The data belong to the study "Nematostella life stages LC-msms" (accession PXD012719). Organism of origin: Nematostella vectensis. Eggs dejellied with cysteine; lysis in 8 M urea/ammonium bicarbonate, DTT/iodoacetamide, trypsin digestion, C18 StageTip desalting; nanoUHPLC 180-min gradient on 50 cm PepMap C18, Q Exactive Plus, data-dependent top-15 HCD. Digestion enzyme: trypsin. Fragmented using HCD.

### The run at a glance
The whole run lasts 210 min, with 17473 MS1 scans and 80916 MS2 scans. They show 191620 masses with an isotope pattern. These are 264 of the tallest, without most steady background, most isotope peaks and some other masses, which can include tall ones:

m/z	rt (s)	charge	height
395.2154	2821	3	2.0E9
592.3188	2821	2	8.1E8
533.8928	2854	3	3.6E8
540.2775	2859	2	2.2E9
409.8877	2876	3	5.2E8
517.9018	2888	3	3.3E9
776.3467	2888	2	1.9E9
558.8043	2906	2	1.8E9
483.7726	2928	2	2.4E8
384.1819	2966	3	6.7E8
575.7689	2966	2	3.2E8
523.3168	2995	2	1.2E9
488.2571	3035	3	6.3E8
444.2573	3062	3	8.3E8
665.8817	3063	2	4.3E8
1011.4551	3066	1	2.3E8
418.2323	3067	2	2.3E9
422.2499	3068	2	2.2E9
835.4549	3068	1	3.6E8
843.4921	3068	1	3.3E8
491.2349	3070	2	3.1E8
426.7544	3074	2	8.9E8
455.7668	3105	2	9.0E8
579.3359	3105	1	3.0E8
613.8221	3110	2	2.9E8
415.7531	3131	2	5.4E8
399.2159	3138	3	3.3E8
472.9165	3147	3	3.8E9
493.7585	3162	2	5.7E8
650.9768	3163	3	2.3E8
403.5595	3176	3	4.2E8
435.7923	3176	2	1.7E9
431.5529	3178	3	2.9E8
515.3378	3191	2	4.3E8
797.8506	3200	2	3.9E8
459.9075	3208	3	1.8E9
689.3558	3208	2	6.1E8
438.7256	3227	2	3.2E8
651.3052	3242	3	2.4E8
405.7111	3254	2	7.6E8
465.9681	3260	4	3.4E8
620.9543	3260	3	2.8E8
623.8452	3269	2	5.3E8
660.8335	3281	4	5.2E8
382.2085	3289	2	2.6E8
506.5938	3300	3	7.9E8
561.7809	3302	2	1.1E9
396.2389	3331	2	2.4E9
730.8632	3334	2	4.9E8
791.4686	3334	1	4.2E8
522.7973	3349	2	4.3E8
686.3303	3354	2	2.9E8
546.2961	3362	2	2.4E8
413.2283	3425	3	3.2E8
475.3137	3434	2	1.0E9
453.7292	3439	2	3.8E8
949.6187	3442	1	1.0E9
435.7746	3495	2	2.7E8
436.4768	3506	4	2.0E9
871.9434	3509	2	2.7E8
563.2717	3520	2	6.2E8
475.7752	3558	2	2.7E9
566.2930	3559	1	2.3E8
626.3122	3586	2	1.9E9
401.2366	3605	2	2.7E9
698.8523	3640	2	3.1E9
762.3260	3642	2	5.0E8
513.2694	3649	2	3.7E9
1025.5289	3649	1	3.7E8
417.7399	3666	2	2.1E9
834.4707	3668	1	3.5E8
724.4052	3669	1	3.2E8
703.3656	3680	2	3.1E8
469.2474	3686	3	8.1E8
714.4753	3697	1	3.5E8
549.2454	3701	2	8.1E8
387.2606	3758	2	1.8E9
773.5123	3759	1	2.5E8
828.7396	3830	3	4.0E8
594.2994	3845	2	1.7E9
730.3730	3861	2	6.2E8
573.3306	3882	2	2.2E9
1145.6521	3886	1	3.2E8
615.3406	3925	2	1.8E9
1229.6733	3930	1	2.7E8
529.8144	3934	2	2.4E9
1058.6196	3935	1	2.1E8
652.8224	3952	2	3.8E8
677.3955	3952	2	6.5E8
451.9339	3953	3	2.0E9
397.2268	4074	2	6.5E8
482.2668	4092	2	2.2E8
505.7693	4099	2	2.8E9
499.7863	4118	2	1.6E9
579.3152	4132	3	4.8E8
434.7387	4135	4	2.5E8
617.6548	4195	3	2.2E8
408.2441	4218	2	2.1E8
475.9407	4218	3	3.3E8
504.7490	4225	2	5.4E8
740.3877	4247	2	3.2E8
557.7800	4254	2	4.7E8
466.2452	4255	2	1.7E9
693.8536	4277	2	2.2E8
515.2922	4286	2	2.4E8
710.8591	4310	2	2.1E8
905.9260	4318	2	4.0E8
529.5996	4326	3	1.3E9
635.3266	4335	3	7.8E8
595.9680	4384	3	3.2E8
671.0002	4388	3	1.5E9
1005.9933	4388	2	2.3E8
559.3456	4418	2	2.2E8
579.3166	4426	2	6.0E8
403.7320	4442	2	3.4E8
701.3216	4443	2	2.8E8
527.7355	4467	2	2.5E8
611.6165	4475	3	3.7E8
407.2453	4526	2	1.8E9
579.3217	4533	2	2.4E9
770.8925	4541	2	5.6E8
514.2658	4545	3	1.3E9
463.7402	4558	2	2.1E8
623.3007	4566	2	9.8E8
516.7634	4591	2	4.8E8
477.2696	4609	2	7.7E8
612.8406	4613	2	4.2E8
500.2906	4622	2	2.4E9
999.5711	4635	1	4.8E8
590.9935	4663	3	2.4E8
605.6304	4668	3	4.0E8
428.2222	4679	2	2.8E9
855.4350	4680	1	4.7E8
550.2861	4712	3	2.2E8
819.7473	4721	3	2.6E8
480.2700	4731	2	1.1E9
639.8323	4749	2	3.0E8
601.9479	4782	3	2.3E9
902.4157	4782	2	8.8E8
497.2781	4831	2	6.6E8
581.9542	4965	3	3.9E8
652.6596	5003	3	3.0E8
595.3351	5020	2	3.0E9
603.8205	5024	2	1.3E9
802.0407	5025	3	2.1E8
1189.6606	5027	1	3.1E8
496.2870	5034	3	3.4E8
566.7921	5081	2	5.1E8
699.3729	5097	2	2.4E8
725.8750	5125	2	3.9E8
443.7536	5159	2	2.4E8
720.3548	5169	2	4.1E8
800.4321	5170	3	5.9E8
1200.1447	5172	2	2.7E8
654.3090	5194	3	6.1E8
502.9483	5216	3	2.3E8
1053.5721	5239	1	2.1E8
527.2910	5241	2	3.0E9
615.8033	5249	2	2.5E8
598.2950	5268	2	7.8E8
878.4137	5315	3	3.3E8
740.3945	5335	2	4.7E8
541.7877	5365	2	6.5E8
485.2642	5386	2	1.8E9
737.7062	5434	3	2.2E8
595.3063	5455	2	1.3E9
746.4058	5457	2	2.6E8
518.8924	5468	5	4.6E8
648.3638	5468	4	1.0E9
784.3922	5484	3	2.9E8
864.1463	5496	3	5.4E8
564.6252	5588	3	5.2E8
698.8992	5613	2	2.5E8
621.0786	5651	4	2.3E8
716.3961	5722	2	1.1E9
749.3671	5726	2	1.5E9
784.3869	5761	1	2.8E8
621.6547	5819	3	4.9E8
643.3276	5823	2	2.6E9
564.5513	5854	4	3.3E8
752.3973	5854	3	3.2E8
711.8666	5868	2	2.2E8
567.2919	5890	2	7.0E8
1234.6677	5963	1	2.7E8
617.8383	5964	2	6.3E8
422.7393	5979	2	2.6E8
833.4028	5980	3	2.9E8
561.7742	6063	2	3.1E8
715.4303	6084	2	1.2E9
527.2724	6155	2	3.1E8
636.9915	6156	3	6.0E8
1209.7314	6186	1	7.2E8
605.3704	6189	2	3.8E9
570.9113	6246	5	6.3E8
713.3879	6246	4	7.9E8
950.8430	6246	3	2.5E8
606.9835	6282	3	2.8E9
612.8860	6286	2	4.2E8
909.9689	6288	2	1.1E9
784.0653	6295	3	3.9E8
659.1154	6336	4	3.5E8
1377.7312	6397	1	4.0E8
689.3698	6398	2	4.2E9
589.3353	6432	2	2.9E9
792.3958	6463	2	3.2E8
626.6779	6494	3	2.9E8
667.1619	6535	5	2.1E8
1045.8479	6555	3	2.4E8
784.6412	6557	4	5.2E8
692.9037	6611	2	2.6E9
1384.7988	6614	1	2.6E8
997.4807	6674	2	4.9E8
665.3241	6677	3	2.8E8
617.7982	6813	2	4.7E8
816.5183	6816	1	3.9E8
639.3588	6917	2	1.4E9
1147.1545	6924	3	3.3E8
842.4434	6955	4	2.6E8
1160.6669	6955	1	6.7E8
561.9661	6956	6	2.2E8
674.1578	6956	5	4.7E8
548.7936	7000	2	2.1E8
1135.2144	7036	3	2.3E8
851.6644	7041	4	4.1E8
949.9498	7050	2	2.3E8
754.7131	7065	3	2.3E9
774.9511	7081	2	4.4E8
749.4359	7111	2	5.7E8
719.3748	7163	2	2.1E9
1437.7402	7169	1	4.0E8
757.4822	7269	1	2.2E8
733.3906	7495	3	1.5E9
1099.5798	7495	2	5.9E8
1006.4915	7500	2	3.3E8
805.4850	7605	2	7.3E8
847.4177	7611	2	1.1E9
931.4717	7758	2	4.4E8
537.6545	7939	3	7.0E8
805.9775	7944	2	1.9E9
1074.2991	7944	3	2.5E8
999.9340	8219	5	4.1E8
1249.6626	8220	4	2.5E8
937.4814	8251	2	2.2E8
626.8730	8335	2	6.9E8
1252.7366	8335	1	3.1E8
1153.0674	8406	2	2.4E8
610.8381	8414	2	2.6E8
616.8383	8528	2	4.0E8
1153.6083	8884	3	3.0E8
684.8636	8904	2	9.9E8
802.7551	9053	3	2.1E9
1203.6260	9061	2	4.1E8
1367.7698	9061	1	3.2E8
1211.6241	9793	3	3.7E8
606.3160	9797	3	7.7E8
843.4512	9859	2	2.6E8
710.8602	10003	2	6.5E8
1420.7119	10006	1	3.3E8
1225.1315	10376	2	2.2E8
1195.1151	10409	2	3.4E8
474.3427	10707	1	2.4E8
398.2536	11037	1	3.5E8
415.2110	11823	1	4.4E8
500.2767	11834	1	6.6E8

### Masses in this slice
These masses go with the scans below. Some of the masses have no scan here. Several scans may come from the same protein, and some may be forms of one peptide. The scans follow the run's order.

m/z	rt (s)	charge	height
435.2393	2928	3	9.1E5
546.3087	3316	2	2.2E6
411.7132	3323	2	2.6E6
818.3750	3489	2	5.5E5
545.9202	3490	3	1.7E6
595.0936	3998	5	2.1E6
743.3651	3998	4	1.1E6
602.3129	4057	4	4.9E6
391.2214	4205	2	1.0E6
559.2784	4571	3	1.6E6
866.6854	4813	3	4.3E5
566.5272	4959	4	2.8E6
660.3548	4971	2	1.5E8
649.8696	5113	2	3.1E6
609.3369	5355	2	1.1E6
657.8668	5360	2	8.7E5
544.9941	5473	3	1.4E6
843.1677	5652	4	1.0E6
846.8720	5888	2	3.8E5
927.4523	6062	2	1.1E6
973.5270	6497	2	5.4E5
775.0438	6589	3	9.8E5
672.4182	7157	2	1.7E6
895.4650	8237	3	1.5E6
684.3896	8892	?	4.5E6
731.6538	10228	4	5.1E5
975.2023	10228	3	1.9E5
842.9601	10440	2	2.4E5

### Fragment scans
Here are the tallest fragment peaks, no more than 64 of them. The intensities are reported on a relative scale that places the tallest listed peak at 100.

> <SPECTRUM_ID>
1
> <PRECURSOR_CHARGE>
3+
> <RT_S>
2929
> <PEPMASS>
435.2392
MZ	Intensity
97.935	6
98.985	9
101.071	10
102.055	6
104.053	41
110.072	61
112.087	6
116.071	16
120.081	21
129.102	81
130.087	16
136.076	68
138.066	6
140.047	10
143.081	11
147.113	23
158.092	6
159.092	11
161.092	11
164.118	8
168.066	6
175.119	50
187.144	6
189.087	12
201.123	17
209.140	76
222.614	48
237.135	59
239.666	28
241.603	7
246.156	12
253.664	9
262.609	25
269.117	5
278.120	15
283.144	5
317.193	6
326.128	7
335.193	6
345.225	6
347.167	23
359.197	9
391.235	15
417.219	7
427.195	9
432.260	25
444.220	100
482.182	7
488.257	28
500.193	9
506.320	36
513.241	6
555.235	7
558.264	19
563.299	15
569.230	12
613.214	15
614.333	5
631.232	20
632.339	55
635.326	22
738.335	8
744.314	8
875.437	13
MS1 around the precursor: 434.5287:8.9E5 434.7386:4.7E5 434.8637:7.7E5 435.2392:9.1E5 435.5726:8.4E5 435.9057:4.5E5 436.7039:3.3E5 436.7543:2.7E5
Peptide matches:
1. VRLHYFANQR, 99%
What each peak is: y1 = 175.119, y3 = 417.219, y4 = 488.257, y5 = 635.326, b4 = 506.320, b4^2 = 253.664, b5^2 = 335.193, y1-NH3 = 158.092, b2-NH3^2 = 120.081, immonium Q = 101.071, immonium H = 110.072, immonium R-NH3 = 112.087, immonium Y = 136.076

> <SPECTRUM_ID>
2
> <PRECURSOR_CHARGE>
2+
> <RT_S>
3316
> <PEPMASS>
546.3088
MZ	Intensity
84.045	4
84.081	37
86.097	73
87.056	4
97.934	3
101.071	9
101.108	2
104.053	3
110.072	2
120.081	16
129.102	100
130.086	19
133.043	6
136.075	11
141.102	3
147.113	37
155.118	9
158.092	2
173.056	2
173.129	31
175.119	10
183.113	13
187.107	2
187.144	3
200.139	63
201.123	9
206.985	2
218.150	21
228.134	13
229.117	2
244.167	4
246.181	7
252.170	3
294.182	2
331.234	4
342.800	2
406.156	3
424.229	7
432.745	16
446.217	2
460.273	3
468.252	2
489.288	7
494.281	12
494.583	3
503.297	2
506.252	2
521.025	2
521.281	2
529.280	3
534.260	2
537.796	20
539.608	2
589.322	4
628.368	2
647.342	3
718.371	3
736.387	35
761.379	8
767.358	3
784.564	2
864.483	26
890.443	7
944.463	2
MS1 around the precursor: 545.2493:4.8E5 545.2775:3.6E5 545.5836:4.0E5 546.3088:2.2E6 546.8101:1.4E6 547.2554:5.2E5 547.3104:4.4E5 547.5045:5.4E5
Peptide matches:
1. NLKFEEIAK, 99%
What each peak is: y1 = 147.113, y2 = 218.150, y3 = 331.234, y4 = 460.273, y5 = 589.322, y6 = 736.387, y7 = 864.483, y7^2 = 432.745, y8^2 = 489.288, b2 = 228.134, b4 = 503.297, b6 = 761.379, y1-H2O = 129.102, y1-NH3 = 130.086, y2-NH3 = 201.123, y6-H2O = 718.371, y7-NH3^2 = 424.229, a1 = 87.056, a2 = 200.139, precursor-NH3^2 = 537.796, immonium E-H2O = 84.045, immonium K-NH3 = 84.081, immonium L/I = 86.097, immonium K = 101.108, immonium F = 120.081

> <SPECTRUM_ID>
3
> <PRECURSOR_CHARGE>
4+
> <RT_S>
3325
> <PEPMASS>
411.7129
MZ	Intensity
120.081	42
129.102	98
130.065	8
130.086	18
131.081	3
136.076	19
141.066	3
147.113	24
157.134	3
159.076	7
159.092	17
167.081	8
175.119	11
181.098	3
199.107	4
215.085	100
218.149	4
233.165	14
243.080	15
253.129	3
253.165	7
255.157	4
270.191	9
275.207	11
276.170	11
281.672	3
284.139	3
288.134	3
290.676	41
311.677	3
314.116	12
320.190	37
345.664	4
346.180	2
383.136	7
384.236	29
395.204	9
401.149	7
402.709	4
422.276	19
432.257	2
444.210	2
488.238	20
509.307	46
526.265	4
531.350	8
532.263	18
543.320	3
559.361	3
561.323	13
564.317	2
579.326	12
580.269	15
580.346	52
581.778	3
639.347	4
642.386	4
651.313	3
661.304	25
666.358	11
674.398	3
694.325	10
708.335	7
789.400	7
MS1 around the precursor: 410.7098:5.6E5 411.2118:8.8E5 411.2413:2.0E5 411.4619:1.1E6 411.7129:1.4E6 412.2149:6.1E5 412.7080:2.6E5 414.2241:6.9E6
Peptide matches:
1. LRNPWGEKEWNGR picked at isotope +2, 99%
What each peak is: y1 = 175.119, y3 = 346.180, y4 = 532.263, y5 = 661.304, y6 = 789.400, y6^2 = 395.204, y8^2 = 488.238, b2 = 270.191, b3 = 384.236, b2-NH3 = 253.165, immonium W = 159.092

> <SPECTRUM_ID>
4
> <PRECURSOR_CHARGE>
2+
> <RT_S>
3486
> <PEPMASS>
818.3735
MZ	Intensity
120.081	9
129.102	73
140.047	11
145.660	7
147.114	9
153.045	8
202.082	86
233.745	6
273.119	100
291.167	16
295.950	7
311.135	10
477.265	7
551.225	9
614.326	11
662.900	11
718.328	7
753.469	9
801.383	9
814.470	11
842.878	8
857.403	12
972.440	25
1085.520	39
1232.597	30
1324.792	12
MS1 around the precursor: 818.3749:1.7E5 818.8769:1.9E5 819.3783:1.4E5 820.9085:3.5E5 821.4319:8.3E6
Peptide matches:
1. SNAMFLDQDHSVGSK, 99%
What each peak is: y1 = 147.114, y3 = 291.167, y5 = 477.265, y6 = 614.326, y8 = 857.403, y9 = 972.440, y10 = 1085.520, y11 = 1232.597, b2 = 202.082, b3 = 273.119, b5 = 551.225, y1-H2O = 129.102, immonium F = 120.081

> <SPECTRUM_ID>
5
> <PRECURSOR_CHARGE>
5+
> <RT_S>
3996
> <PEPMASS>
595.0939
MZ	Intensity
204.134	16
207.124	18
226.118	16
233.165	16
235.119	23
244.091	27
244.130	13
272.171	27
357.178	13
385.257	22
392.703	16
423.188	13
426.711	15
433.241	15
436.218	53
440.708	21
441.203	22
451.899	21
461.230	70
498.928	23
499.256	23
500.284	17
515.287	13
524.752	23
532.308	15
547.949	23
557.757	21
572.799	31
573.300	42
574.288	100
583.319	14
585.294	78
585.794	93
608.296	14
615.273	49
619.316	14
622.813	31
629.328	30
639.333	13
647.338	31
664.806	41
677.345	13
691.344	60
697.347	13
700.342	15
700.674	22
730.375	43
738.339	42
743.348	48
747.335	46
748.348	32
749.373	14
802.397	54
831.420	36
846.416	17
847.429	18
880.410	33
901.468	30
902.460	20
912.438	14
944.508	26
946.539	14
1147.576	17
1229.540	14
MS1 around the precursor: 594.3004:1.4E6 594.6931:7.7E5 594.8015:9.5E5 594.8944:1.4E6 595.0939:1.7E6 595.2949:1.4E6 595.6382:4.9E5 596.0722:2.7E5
Peptide matches:
1. RPSEIC(+57.02)HPAVPHLFVDGADSHDVTQGK picked at isotope +2, 99%
What each peak is: y2 = 204.134, y4 = 433.241, y5 = 532.308, y6 = 647.338, y7^2 = 392.703, y8^2 = 436.218, y11^2 = 557.757, y12 = 1229.540, y12^2 = 615.273, y13^2 = 664.806, y14^2 = 738.339, y17^3 = 608.296, y20^3 = 697.347, b5 = 583.319, b6 = 743.348, b7 = 880.410, b7^2 = 440.708, b9^2 = 524.752, b10 = 1147.576, b10^2 = 574.288, b11^2 = 622.813, b12^2 = 691.344, b12^3 = 461.230, b13^3 = 498.928, b14^3 = 547.949, b16^3 = 619.316, b19^3 = 700.342, b23^3 = 846.416, y5-NH3 = 515.287, y6-H2O = 629.328, int. HP-CO = 207.124, int. HP = 235.119, int. DGA = 244.091, b19^3+i = 700.674

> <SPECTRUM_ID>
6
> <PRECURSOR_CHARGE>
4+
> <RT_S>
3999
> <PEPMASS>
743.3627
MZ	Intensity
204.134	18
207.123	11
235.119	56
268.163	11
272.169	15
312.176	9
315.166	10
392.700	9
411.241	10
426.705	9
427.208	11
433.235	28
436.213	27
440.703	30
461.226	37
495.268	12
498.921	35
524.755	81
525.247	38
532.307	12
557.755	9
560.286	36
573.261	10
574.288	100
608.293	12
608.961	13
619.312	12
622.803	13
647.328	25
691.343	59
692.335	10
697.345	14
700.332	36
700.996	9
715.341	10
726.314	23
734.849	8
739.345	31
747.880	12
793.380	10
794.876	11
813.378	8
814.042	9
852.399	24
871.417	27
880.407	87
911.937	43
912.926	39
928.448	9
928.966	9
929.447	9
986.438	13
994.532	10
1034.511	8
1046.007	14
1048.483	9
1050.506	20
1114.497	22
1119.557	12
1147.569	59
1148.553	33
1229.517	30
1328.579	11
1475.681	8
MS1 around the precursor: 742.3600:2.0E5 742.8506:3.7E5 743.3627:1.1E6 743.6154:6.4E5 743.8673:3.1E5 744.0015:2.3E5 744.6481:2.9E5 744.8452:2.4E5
Peptide matches:
1. RPSEIC(+57.02)HPAVPHLFVDGADSHDVTQGK picked at isotope +1, 99%
What each peak is: y2 = 204.134, y4 = 433.235, y5 = 532.307, y6 = 647.328, y7^2 = 392.700, y8 = 871.417, y8^2 = 436.213, y9 = 986.438, y11 = 1114.497, y11^2 = 557.755, y12 = 1229.517, y13 = 1328.579, y14 = 1475.681, y15^2 = 794.876, y17^2 = 911.937, y17^3 = 608.293, y20^3 = 697.345, b7 = 880.407, b7^2 = 440.703, b9 = 1048.483, b9^2 = 524.755, b10 = 1147.569, b10^2 = 574.288, b11^2 = 622.803, b12^2 = 691.343, b12^3 = 461.226, b13^2 = 747.880, b13^3 = 498.921, b16^2 = 928.448, b16^3 = 619.312, b19^3 = 700.332, b22^3 = 813.378, y3-NH3 = 315.166, y8-H2O^2 = 427.208, b6-NH3 = 726.314, int. HP-CO = 207.123, int. HP = 235.119, int. PAV = 268.163, int. PHLF = 495.268

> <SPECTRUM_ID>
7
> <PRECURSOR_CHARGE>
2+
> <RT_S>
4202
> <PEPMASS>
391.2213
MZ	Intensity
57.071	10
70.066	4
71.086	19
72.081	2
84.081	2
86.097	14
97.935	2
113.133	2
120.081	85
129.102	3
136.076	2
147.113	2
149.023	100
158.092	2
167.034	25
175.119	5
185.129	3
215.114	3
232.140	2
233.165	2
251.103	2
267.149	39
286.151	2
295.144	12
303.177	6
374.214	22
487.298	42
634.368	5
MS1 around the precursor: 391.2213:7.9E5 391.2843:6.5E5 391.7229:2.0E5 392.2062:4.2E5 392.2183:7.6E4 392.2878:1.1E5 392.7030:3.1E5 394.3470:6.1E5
Peptide matches:
1. FFLAAGR, 99%
What each peak is: y1 = 175.119, y2 = 232.140, y3 = 303.177, y4 = 374.214, y5 = 487.298, y6 = 634.368, b2 = 295.144, y1-NH3 = 158.092, y2-NH3 = 215.114, y3-NH3 = 286.151, a2 = 267.149, int. LA = 185.129, immonium L/I = 86.097, immonium F = 120.081

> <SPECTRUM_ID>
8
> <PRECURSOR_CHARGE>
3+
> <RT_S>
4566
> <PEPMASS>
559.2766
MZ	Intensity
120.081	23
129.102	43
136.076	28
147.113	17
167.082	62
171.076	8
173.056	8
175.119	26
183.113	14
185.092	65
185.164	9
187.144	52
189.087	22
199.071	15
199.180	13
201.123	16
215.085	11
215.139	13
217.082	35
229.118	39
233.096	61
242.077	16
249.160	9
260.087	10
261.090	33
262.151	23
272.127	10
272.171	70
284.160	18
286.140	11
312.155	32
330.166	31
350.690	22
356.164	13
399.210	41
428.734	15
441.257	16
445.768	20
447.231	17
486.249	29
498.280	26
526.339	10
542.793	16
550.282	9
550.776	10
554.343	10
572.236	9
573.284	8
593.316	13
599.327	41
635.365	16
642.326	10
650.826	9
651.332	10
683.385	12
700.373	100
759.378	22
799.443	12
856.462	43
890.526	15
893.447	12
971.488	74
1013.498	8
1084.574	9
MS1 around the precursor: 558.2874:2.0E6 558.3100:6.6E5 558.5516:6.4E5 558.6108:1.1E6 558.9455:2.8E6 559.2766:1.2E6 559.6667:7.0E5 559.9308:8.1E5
Peptide matches:
1. EMLDTIDGVTTVHSR picked at isotope +2, 99%
What each peak is: y1 = 175.119, y2 = 262.151, y3 = 399.210, y4 = 498.280, y5 = 599.327, y6 = 700.373, y6^2 = 350.690, y7 = 799.443, y8 = 856.462, y8^2 = 428.734, y9 = 971.488, y9^2 = 486.249, y10 = 1084.574, y10^2 = 542.793, y11^2 = 593.316, y12^2 = 650.826, b2 = 261.090, b3-H2O = 356.164, b5-H2O = 572.236, a2 = 233.096, int. DG = 173.056, int. VT-H2O = 183.113, int. TI-CO = 187.144, int. DT-CO = 189.087, int. DT-H2O = 199.071, int. VT = 201.123, int. TI = 215.139, int. DT = 217.082, int. LD = 229.118, int. IDG = 286.140, int. LDT-H2O = 312.155, int. LDT = 330.166, y12^2+i = 651.332

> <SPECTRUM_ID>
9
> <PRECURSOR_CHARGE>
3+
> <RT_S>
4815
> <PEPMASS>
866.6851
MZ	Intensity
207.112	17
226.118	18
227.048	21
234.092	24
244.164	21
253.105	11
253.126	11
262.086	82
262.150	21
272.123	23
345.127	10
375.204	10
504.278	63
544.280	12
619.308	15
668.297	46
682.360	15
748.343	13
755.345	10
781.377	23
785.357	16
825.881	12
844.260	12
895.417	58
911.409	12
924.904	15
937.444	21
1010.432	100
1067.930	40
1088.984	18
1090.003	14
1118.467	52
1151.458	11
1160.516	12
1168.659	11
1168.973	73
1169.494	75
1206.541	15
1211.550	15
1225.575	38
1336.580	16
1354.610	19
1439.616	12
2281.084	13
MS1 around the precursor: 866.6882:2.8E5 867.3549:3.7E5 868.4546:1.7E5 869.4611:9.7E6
Peptide matches:
1. TC(+57.02)TTDGDDYTNESKDFEDSLER, 99%
What each peak is: y4 = 504.278, y5 = 619.308, y6 = 748.343, y7 = 895.417, y8 = 1010.432, y10 = 1225.575, y11 = 1354.610, y13^2 = 785.357, y18^2 = 1067.930, y19^2 = 1118.467, y20^2 = 1168.973, b2 = 262.086, y11-H2O = 1336.580, b3-H2O = 345.127, a2 = 234.092

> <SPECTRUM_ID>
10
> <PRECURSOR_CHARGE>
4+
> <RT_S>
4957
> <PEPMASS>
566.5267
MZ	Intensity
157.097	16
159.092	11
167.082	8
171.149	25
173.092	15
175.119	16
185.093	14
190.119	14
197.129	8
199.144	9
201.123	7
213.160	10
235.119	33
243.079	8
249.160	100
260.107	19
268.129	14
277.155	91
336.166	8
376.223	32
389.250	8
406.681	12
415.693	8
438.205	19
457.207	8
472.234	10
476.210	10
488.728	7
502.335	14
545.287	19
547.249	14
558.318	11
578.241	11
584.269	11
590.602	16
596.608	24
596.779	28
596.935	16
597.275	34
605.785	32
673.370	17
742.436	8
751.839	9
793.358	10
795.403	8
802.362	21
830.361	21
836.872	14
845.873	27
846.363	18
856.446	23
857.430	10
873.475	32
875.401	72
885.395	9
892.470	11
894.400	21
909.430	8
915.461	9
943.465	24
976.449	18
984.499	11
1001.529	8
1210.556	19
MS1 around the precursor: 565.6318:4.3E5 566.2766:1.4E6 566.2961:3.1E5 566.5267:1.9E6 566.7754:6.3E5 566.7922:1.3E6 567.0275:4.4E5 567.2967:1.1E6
Peptide matches:
1. YLVVPSTYEPHTPGHFMMR picked at isotope +1, 99%
What each peak is: y1 = 175.119, y4 = 584.269, y7 = 875.401, y7^2 = 438.205, y8 = 976.449, y8^2 = 488.728, y10 = 1210.556, y10^2 = 605.785, y12^2 = 751.839, y13^2 = 802.362, y14^2 = 845.873, y15^2 = 894.400, y15^3 = 596.608, b2 = 277.155, b3 = 376.223, y10-H2O^2 = 596.779, y10-NH3^2 = 597.275, y13-H2O^2 = 793.358, y14-H2O^2 = 836.872, y15-H2O^2 = 885.395, a2 = 249.160, int. PS-CO = 157.097, int. PS-H2O = 167.082, int. VV-CO = 171.149, int. PS = 185.093, int. VP = 197.129, int. VV = 199.144, int. LV = 213.160, int. PH = 235.119, int. PHT = 336.166

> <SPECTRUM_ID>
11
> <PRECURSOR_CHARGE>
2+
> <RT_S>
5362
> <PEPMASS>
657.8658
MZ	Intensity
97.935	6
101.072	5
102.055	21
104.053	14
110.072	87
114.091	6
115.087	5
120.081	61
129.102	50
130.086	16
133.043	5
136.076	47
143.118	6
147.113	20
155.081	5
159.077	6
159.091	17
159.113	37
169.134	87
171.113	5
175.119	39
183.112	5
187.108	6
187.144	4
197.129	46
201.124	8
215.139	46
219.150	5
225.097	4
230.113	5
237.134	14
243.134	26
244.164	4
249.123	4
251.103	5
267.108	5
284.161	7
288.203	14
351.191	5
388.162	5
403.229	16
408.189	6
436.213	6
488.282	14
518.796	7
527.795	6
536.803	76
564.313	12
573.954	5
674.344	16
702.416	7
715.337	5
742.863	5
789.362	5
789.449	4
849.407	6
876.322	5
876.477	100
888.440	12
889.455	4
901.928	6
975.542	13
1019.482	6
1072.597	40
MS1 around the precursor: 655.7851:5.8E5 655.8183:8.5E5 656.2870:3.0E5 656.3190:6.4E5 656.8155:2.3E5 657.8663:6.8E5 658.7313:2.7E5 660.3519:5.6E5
Peptide matches:
1. LEPVSSTLAELR, 99%
What each peak is: y1 = 175.119, y2 = 288.203, y4 = 488.282, y6 = 702.416, y7 = 789.449, y8 = 876.477, y9 = 975.542, y10 = 1072.597, y10^2 = 536.803, b2 = 243.134, y10-H2O^2 = 527.795, a2 = 215.139, int. PVS = 284.161, immonium E = 102.055

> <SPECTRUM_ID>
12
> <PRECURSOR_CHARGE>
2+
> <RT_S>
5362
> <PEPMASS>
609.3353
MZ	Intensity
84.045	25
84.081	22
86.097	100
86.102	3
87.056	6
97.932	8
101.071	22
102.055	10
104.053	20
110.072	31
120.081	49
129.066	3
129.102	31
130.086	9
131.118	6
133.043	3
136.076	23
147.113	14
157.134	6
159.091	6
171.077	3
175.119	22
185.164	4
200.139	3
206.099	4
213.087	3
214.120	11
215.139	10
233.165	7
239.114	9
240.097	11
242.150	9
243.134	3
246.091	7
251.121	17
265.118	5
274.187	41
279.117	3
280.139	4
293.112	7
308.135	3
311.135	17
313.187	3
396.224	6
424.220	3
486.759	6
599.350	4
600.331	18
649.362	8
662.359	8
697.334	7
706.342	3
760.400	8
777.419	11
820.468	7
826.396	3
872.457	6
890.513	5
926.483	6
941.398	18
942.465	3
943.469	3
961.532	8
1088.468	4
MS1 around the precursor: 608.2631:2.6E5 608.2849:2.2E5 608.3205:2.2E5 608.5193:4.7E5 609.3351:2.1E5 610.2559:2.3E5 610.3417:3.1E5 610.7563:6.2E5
Peptide matches:
1. QQAIQLFDVR, 99%
What each peak is: y1 = 175.119, y2 = 274.187, y5 = 649.362, y6 = 777.419, y7 = 890.513, y8 = 961.532, y6-NH3 = 760.400, b2-H2O = 239.114, b2-NH3 = 240.097, b3-NH3 = 311.135, b4-NH3 = 424.220, b8-H2O = 926.483, a1 = 101.071, precursor-H2O^2 = 600.331, int. IQ = 242.150, int. QAI = 313.187, immonium Q-NH3 = 84.045, immonium L/I = 86.097, immonium F = 120.081

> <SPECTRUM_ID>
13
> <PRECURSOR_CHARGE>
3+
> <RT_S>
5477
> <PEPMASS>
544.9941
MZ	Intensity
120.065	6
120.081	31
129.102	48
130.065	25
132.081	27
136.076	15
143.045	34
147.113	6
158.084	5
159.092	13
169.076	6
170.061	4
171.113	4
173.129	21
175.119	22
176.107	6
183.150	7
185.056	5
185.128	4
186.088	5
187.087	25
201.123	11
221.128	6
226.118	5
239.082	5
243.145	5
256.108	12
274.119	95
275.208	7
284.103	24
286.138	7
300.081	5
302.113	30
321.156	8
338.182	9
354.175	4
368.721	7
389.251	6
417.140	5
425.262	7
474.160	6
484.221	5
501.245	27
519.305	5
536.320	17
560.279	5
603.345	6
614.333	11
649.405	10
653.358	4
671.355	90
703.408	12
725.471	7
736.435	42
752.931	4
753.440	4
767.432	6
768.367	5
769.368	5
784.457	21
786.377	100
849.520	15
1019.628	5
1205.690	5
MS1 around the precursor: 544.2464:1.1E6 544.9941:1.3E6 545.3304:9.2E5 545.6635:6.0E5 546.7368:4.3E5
Peptide matches:
1. KVTVGEGLLSLFNKK, 99%
What each peak is: y1 = 147.113, y2 = 275.208, y3 = 389.251, y4 = 536.320, y5 = 649.405, y6 = 736.435, y6^2 = 368.721, y7 = 849.520, y7^2 = 425.262, y9 = 1019.628, y11 = 1205.690, y11^2 = 603.345, y13^2 = 703.408, b8 = 784.457, y1-H2O = 129.102, b7-H2O = 653.358, b8-NH3 = 767.432, int. VGE = 286.138, immonium F = 120.081

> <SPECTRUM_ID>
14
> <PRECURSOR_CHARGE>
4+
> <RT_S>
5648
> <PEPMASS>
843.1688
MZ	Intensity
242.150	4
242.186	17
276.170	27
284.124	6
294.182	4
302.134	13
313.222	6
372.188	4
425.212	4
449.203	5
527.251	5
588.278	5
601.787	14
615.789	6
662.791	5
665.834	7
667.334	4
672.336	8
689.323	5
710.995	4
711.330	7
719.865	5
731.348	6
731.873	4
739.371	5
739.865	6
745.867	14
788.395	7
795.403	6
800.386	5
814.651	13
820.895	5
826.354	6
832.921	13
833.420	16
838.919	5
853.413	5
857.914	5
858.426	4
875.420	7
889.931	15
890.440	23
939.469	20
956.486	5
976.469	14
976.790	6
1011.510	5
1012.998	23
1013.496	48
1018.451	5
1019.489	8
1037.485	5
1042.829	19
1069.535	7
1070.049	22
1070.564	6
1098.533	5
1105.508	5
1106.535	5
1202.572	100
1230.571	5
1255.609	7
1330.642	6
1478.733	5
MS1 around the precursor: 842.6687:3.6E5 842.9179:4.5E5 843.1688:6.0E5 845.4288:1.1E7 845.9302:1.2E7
Peptide matches:
1. LKAEC(+57.02)EKNEQLFVDSVFKPETSSLYYSR picked at isotope +2, 99%
What each peak is: y3 = 425.212, y4 = 588.278, y6 = 788.395, y7 = 875.420, y8 = 976.469, y9 = 1105.508, y10 = 1202.572, y10^2 = 601.787, y11 = 1330.642, y11^2 = 665.834, y12^2 = 739.371, y15^2 = 889.931, y16^2 = 939.469, y17^2 = 1012.998, y18^2 = 1069.535, y26^3 = 1042.829, b2 = 242.186, b3 = 313.222, b6 = 731.348, b10 = 1230.571, b10^2 = 615.789, b11^2 = 672.336, b12^2 = 745.867, b13^2 = 795.403, b17^2 = 1019.489, int. QL = 242.150, int. FK = 276.170, int. VDS-H2O = 284.124, int. VDS = 302.134, int. EKN = 372.188, int. FVDS = 449.203, int. SLYY = 527.251, y15^2+i = 890.440, y17^2+i = 1013.496

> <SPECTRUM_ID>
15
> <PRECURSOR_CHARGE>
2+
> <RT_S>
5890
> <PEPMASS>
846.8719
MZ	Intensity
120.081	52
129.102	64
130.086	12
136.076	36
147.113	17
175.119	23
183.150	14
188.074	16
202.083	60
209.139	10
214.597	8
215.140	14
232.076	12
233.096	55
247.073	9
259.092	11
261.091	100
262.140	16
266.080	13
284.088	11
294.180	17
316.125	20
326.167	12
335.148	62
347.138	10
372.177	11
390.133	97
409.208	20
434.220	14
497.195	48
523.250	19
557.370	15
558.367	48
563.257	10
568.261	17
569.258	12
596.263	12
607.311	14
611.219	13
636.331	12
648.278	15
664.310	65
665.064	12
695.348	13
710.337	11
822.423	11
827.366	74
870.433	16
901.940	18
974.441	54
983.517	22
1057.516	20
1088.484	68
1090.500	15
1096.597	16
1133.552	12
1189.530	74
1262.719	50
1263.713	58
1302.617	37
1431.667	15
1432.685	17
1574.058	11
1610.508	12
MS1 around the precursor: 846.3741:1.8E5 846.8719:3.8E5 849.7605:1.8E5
Peptide matches:
1. MEELTNFYTEVC(+57.02)R picked at isotope +1, 99%
What each peak is: y1 = 175.119, y2 = 335.148, y3 = 434.220, y4 = 563.257, y5 = 664.310, y6 = 827.366, y7 = 974.441, y8 = 1088.484, y9 = 1189.530, y10 = 1302.617, y11 = 1431.667, b2 = 261.091, b3 = 390.133, a2 = 233.096, int. LT = 215.140, int. EE = 259.092, int. EEL = 372.177, immonium F = 120.081, immonium Y = 136.076

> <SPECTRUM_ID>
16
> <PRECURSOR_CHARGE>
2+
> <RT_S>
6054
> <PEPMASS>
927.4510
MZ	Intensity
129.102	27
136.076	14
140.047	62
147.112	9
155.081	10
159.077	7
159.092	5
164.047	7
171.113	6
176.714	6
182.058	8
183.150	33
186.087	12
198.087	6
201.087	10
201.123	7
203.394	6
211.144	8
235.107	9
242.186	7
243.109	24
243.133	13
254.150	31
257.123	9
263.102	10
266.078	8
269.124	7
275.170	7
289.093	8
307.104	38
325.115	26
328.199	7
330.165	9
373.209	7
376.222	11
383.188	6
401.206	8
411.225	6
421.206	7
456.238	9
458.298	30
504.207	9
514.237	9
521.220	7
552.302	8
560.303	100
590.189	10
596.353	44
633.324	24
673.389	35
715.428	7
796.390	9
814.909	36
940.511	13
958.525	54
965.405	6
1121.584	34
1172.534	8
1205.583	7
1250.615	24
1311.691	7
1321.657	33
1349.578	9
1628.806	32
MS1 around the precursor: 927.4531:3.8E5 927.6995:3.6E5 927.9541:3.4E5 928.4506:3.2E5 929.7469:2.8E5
Peptide matches:
1. ASLEMAEYGLDLPSTQK picked at isotope +1, 99%
What each peak is: y1 = 147.112, y2 = 275.170, y3 = 376.222, y5 = 560.303, y6 = 673.389, y9 = 958.525, y10 = 1121.584, y11 = 1250.615, y12 = 1321.657, b2 = 159.077, b4 = 401.206, y1-H2O = 129.102, y9-H2O = 940.511, b3-H2O = 254.150, b4-H2O = 383.188, b5-H2O = 514.237, a4 = 373.209, int. SLE = 330.165, immonium Y = 136.076

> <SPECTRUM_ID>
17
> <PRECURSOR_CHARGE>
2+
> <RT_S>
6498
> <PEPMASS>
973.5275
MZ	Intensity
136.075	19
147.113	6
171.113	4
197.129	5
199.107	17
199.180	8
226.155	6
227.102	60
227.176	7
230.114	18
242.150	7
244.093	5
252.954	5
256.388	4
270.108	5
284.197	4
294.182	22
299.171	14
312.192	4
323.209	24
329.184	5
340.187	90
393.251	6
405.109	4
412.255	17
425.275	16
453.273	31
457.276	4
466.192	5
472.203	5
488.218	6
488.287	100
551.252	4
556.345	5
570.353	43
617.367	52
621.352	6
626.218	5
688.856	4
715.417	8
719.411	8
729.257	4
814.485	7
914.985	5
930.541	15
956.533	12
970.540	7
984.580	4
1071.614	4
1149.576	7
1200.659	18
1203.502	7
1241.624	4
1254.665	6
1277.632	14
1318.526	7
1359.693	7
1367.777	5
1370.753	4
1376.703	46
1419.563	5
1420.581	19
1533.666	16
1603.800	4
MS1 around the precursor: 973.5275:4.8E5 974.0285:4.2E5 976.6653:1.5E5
Peptide matches:
1. VKTQVYSVEDQVPELIV, 90%
What each peak is: y5 = 570.353, b4 = 457.276, b5 = 556.345, b6 = 719.411, b10 = 1149.576, b11 = 1277.632, b12 = 1376.703, b12^2 = 688.856, b16^2 = 914.985, b3-NH3 = 312.192, immonium Y = 136.075

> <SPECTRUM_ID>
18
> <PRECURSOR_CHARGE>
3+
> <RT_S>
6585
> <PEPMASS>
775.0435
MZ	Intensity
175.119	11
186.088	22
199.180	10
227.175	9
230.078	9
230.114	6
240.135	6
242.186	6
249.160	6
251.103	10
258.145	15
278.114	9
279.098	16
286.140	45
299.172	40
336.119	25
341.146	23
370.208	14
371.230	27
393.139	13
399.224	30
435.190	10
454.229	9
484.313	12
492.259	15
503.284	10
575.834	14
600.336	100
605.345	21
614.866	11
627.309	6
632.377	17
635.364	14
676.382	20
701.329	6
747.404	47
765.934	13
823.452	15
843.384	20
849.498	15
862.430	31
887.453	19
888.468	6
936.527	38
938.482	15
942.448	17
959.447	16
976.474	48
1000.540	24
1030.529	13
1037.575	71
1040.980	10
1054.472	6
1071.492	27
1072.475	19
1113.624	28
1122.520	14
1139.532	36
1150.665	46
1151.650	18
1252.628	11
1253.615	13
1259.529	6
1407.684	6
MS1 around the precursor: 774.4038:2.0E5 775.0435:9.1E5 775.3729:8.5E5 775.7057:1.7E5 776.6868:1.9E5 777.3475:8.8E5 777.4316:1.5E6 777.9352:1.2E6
Peptide matches:
1. NALAQETDVELYNDFPDQIK, 99%
What each peak is: y4 = 503.284, y5 = 600.336, y6 = 747.404, y7 = 862.430, y8 = 976.474, y9 = 1139.532, y10 = 1252.628, b2 = 186.088, b3 = 299.172, b4 = 370.208, b6 = 627.309, b8 = 843.384, b9 = 942.448, b10 = 1071.492, y2-H2O = 242.186, y3-NH3 = 371.230, y8-NH3 = 959.447, y9-NH3 = 1122.520, b10-NH3 = 1054.472, int. PDQ = 341.146, int. YND = 393.139, int. PDQI = 454.229

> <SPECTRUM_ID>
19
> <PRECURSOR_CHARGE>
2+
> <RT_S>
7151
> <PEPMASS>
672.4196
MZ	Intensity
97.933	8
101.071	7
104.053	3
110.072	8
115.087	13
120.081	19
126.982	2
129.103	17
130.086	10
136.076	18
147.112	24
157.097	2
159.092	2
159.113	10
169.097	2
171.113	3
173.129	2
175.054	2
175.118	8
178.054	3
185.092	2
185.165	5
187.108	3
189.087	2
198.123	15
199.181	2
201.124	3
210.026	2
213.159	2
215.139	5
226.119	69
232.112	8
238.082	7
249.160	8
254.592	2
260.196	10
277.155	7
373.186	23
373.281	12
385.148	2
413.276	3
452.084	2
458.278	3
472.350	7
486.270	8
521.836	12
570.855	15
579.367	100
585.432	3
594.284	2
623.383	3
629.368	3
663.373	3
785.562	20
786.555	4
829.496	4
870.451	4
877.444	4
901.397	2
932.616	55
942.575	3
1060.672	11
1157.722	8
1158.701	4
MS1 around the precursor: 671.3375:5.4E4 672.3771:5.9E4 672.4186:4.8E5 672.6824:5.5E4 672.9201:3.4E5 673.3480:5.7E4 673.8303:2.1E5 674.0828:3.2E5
Peptide matches:
1. VSPQFISLVLIK, 99%
What each peak is: y1 = 147.112, y2 = 260.196, y3 = 373.281, y4 = 472.350, y5 = 585.432, y8 = 932.616, y9 = 1060.672, y10 = 1157.722, y10^2 = 579.367, b2 = 187.108, y1-H2O = 129.103, y1-NH3 = 130.086, y9-H2O^2 = 521.836, y10-NH3^2 = 570.855, b2-H2O = 169.097, a2 = 159.113, int. SP-CO = 157.097, int. IS-CO = 173.129, int. SP = 185.092, int. LV-CO = 185.165, int. PQ-CO = 198.123, int. IS = 201.124, int. LV = 213.159, int. PQ = 226.119, int. PQF = 373.186, int. ISLV = 413.276, int. PQFI = 486.270, immonium Q = 101.071, immonium F = 120.081

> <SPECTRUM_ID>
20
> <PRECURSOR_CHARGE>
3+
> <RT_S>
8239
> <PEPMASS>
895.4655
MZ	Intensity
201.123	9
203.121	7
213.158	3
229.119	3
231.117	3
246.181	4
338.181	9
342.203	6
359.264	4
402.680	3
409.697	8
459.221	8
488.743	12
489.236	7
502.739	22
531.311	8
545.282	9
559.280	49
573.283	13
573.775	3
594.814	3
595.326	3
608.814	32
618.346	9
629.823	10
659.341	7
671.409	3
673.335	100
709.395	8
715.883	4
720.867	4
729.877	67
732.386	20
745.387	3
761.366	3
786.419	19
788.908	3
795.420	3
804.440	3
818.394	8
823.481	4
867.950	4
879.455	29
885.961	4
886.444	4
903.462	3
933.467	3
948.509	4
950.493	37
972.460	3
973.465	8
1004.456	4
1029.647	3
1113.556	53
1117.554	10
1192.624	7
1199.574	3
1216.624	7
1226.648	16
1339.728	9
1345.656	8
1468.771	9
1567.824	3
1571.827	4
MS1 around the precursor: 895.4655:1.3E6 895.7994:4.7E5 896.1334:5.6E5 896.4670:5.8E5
Peptide matches:
1. SIHGTQHGWLVELLYAFNSGDLVK, 99%
What each peak is: y2 = 246.181, y3 = 359.264, y5 = 531.311, y6 = 618.346, y7 = 732.386, y8 = 879.455, y9 = 950.493, y10 = 1113.556, y11 = 1226.648, y12 = 1339.728, y13 = 1468.771, y14 = 1567.824, b2 = 201.123, b3 = 338.181, b7 = 761.366, b8 = 818.394, b8^2 = 409.697, b9 = 1004.456, b9^2 = 502.739, b10 = 1117.554, b10^2 = 559.280, b11 = 1216.624, b11^2 = 608.814, b12 = 1345.656, b12^2 = 673.335, b13^2 = 729.877, b14 = 1571.827, b14^2 = 786.419, b15^2 = 867.950, b16^2 = 903.462, y9-NH3 = 933.467, b11-NH3 = 1199.574, b13-H2O^2 = 720.867, int. LV = 213.158, int. VE = 229.119, int. LVE = 342.203

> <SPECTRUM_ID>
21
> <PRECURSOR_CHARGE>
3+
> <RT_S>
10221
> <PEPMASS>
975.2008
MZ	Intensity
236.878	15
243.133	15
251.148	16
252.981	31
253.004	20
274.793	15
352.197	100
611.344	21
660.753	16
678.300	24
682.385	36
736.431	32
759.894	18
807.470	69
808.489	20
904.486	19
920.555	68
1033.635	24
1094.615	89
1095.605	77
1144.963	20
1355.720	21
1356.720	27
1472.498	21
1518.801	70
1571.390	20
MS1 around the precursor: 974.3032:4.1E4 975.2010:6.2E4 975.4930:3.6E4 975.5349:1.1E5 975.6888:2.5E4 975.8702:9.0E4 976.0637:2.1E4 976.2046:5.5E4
Peptide matches:
1. TLHLSLAALLGSEVYNFGELLAHDVLK, 90%
What each peak is: y5 = 611.344, y6 = 682.385, y10 = 1094.615, y12 = 1355.720, y13 = 1518.801, y13^2 = 759.894, b3 = 352.197, b7 = 736.431, b8 = 807.470, b9 = 920.555, b10 = 1033.635, int. EL = 243.133, int. LH = 251.148, y12+i = 1356.720

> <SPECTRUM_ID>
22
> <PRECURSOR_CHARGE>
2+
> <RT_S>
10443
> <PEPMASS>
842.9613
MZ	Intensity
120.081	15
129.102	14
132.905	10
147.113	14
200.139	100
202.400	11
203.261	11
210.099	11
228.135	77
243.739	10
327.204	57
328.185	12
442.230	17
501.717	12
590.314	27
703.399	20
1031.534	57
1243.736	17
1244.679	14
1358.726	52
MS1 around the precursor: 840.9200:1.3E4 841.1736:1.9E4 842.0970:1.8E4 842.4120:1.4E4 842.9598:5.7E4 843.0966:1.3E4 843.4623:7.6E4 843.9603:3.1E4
Peptide matches:
1. NLVDLVNDVISNLEK, 99%
What each peak is: y1 = 147.113, y5 = 590.314, y6 = 703.399, y9 = 1031.534, y12 = 1358.726, b2 = 228.135, b3 = 327.204, b4 = 442.230, y1-H2O = 129.102, a2 = 200.139, int. LVD = 328.185

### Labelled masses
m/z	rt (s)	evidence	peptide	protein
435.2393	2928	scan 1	VRLHYFANQR	Calpain-6 (A7SN59)
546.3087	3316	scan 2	NLKFEEIAK	26S proteasome non-ATPase regulatory subunit 13 (A7RF73)
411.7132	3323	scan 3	LRNPWGEKEWNGR picked at isotope +2	Calpain-6 (A7SN59)
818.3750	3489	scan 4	SNAMFLDQDHSVGSK	Calpain-6 (A7SN59)
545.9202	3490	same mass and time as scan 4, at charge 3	SNAMFLDQDHSVGSK	Calpain-6 (A7SN59)
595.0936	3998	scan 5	RPSEIC(+57.02)HPAVPHLFVDGADSHDVTQGK picked at isotope +2	Calpain-6 (A7SN59)
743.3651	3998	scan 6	RPSEIC(+57.02)HPAVPHLFVDGADSHDVTQGK picked at isotope +1	Calpain-6 (A7SN59)
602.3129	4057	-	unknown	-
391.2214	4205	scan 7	FFLAAGR	Calpain-6 (A7SN59)
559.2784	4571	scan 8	EMLDTIDGVTTVHSR picked at isotope +2	26S proteasome non-ATPase regulatory subunit 13 (A7RF73)
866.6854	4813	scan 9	TC(+57.02)TTDGDDYTNESKDFEDSLER	Calponin-homology (CH) domain-containing protein (A7SF38)
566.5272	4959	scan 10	YLVVPSTYEPHTPGHFMMR picked at isotope +1	Calpain-6 (A7SN59)
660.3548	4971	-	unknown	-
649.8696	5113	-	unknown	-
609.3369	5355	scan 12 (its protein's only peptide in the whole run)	QQAIQLFDVR	Rhodanese domain-containing protein (A7SQG5) (rests on one peptide)
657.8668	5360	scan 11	LEPVSSTLAELR	Calponin-homology (CH) domain-containing protein (A7SF38)
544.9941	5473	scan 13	KVTVGEGLLSLFNKK	Calpain-6 (A7SN59)
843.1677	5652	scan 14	LKAEC(+57.02)EKNEQLFVDSVFKPETSSLYYSR picked at isotope +2	Calpain-6 (A7SN59)
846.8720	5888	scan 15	MEELTNFYTEVC(+57.02)R picked at isotope +1	Calponin-homology (CH) domain-containing protein (A7SF38)
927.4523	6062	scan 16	ASLEMAEYGLDLPSTQK picked at isotope +1	Calponin-homology (CH) domain-containing protein (A7SF38)
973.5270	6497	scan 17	VKTQVYSVEDQVPELIV	26S proteasome non-ATPase regulatory subunit 13 (A7RF73)
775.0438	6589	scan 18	NALAQETDVELYNDFPDQIK	Rab7 (A7RT62)
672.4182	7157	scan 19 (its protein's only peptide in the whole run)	VSPQFISLVLIK	EF-hand domain-containing protein (A7S0B4) (rests on one peptide)
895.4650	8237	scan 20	SIHGTQHGWLVELLYAFNSGDLVK	26S proteasome non-ATPase regulatory subunit 13 (A7RF73)
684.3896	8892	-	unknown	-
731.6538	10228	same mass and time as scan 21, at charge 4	TLHLSLAALLGSEVYNFGELLAHDVLK	26S proteasome non-ATPase regulatory subunit 13 (A7RF73)
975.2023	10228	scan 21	TLHLSLAALLGSEVYNFGELLAHDVLK	26S proteasome non-ATPase regulatory subunit 13 (A7RF73)
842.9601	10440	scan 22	NLVDLVNDVISNLEK	Calponin-homology (CH) domain-containing protein (A7SF38)

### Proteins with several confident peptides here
- Scans 1, 3, 4, 5, 6, 7, 10, 13 and 14: 8 peptides of Calpain-6 (NEMVEDRAFT_v1g191580, A7SN59). These scans cover residues 2-11, 15-42, 53-79, 263-277, 284-296, 459-484 and 491-505 of its 645 residues.
- Scans 2, 8, 17, 20 and 21: 5 peptides of 26S proteasome non-ATPase regulatory subunit 13 (NEMVEDRAFT_v1g79078, A7RF73). These scans cover residues 140-154, 197-247, 290-298 and 360-376 of its 376 residues.
- Scans 9, 11, 15, 16 and 22: 5 peptides of Calponin-homology (CH) domain-containing protein (NEMVEDRAFT_v1g211305, A7SF38). These scans cover residues 289-303, 634-650, 1453-1465, 1472-1493 and 1940-1951 of its 3031 residues.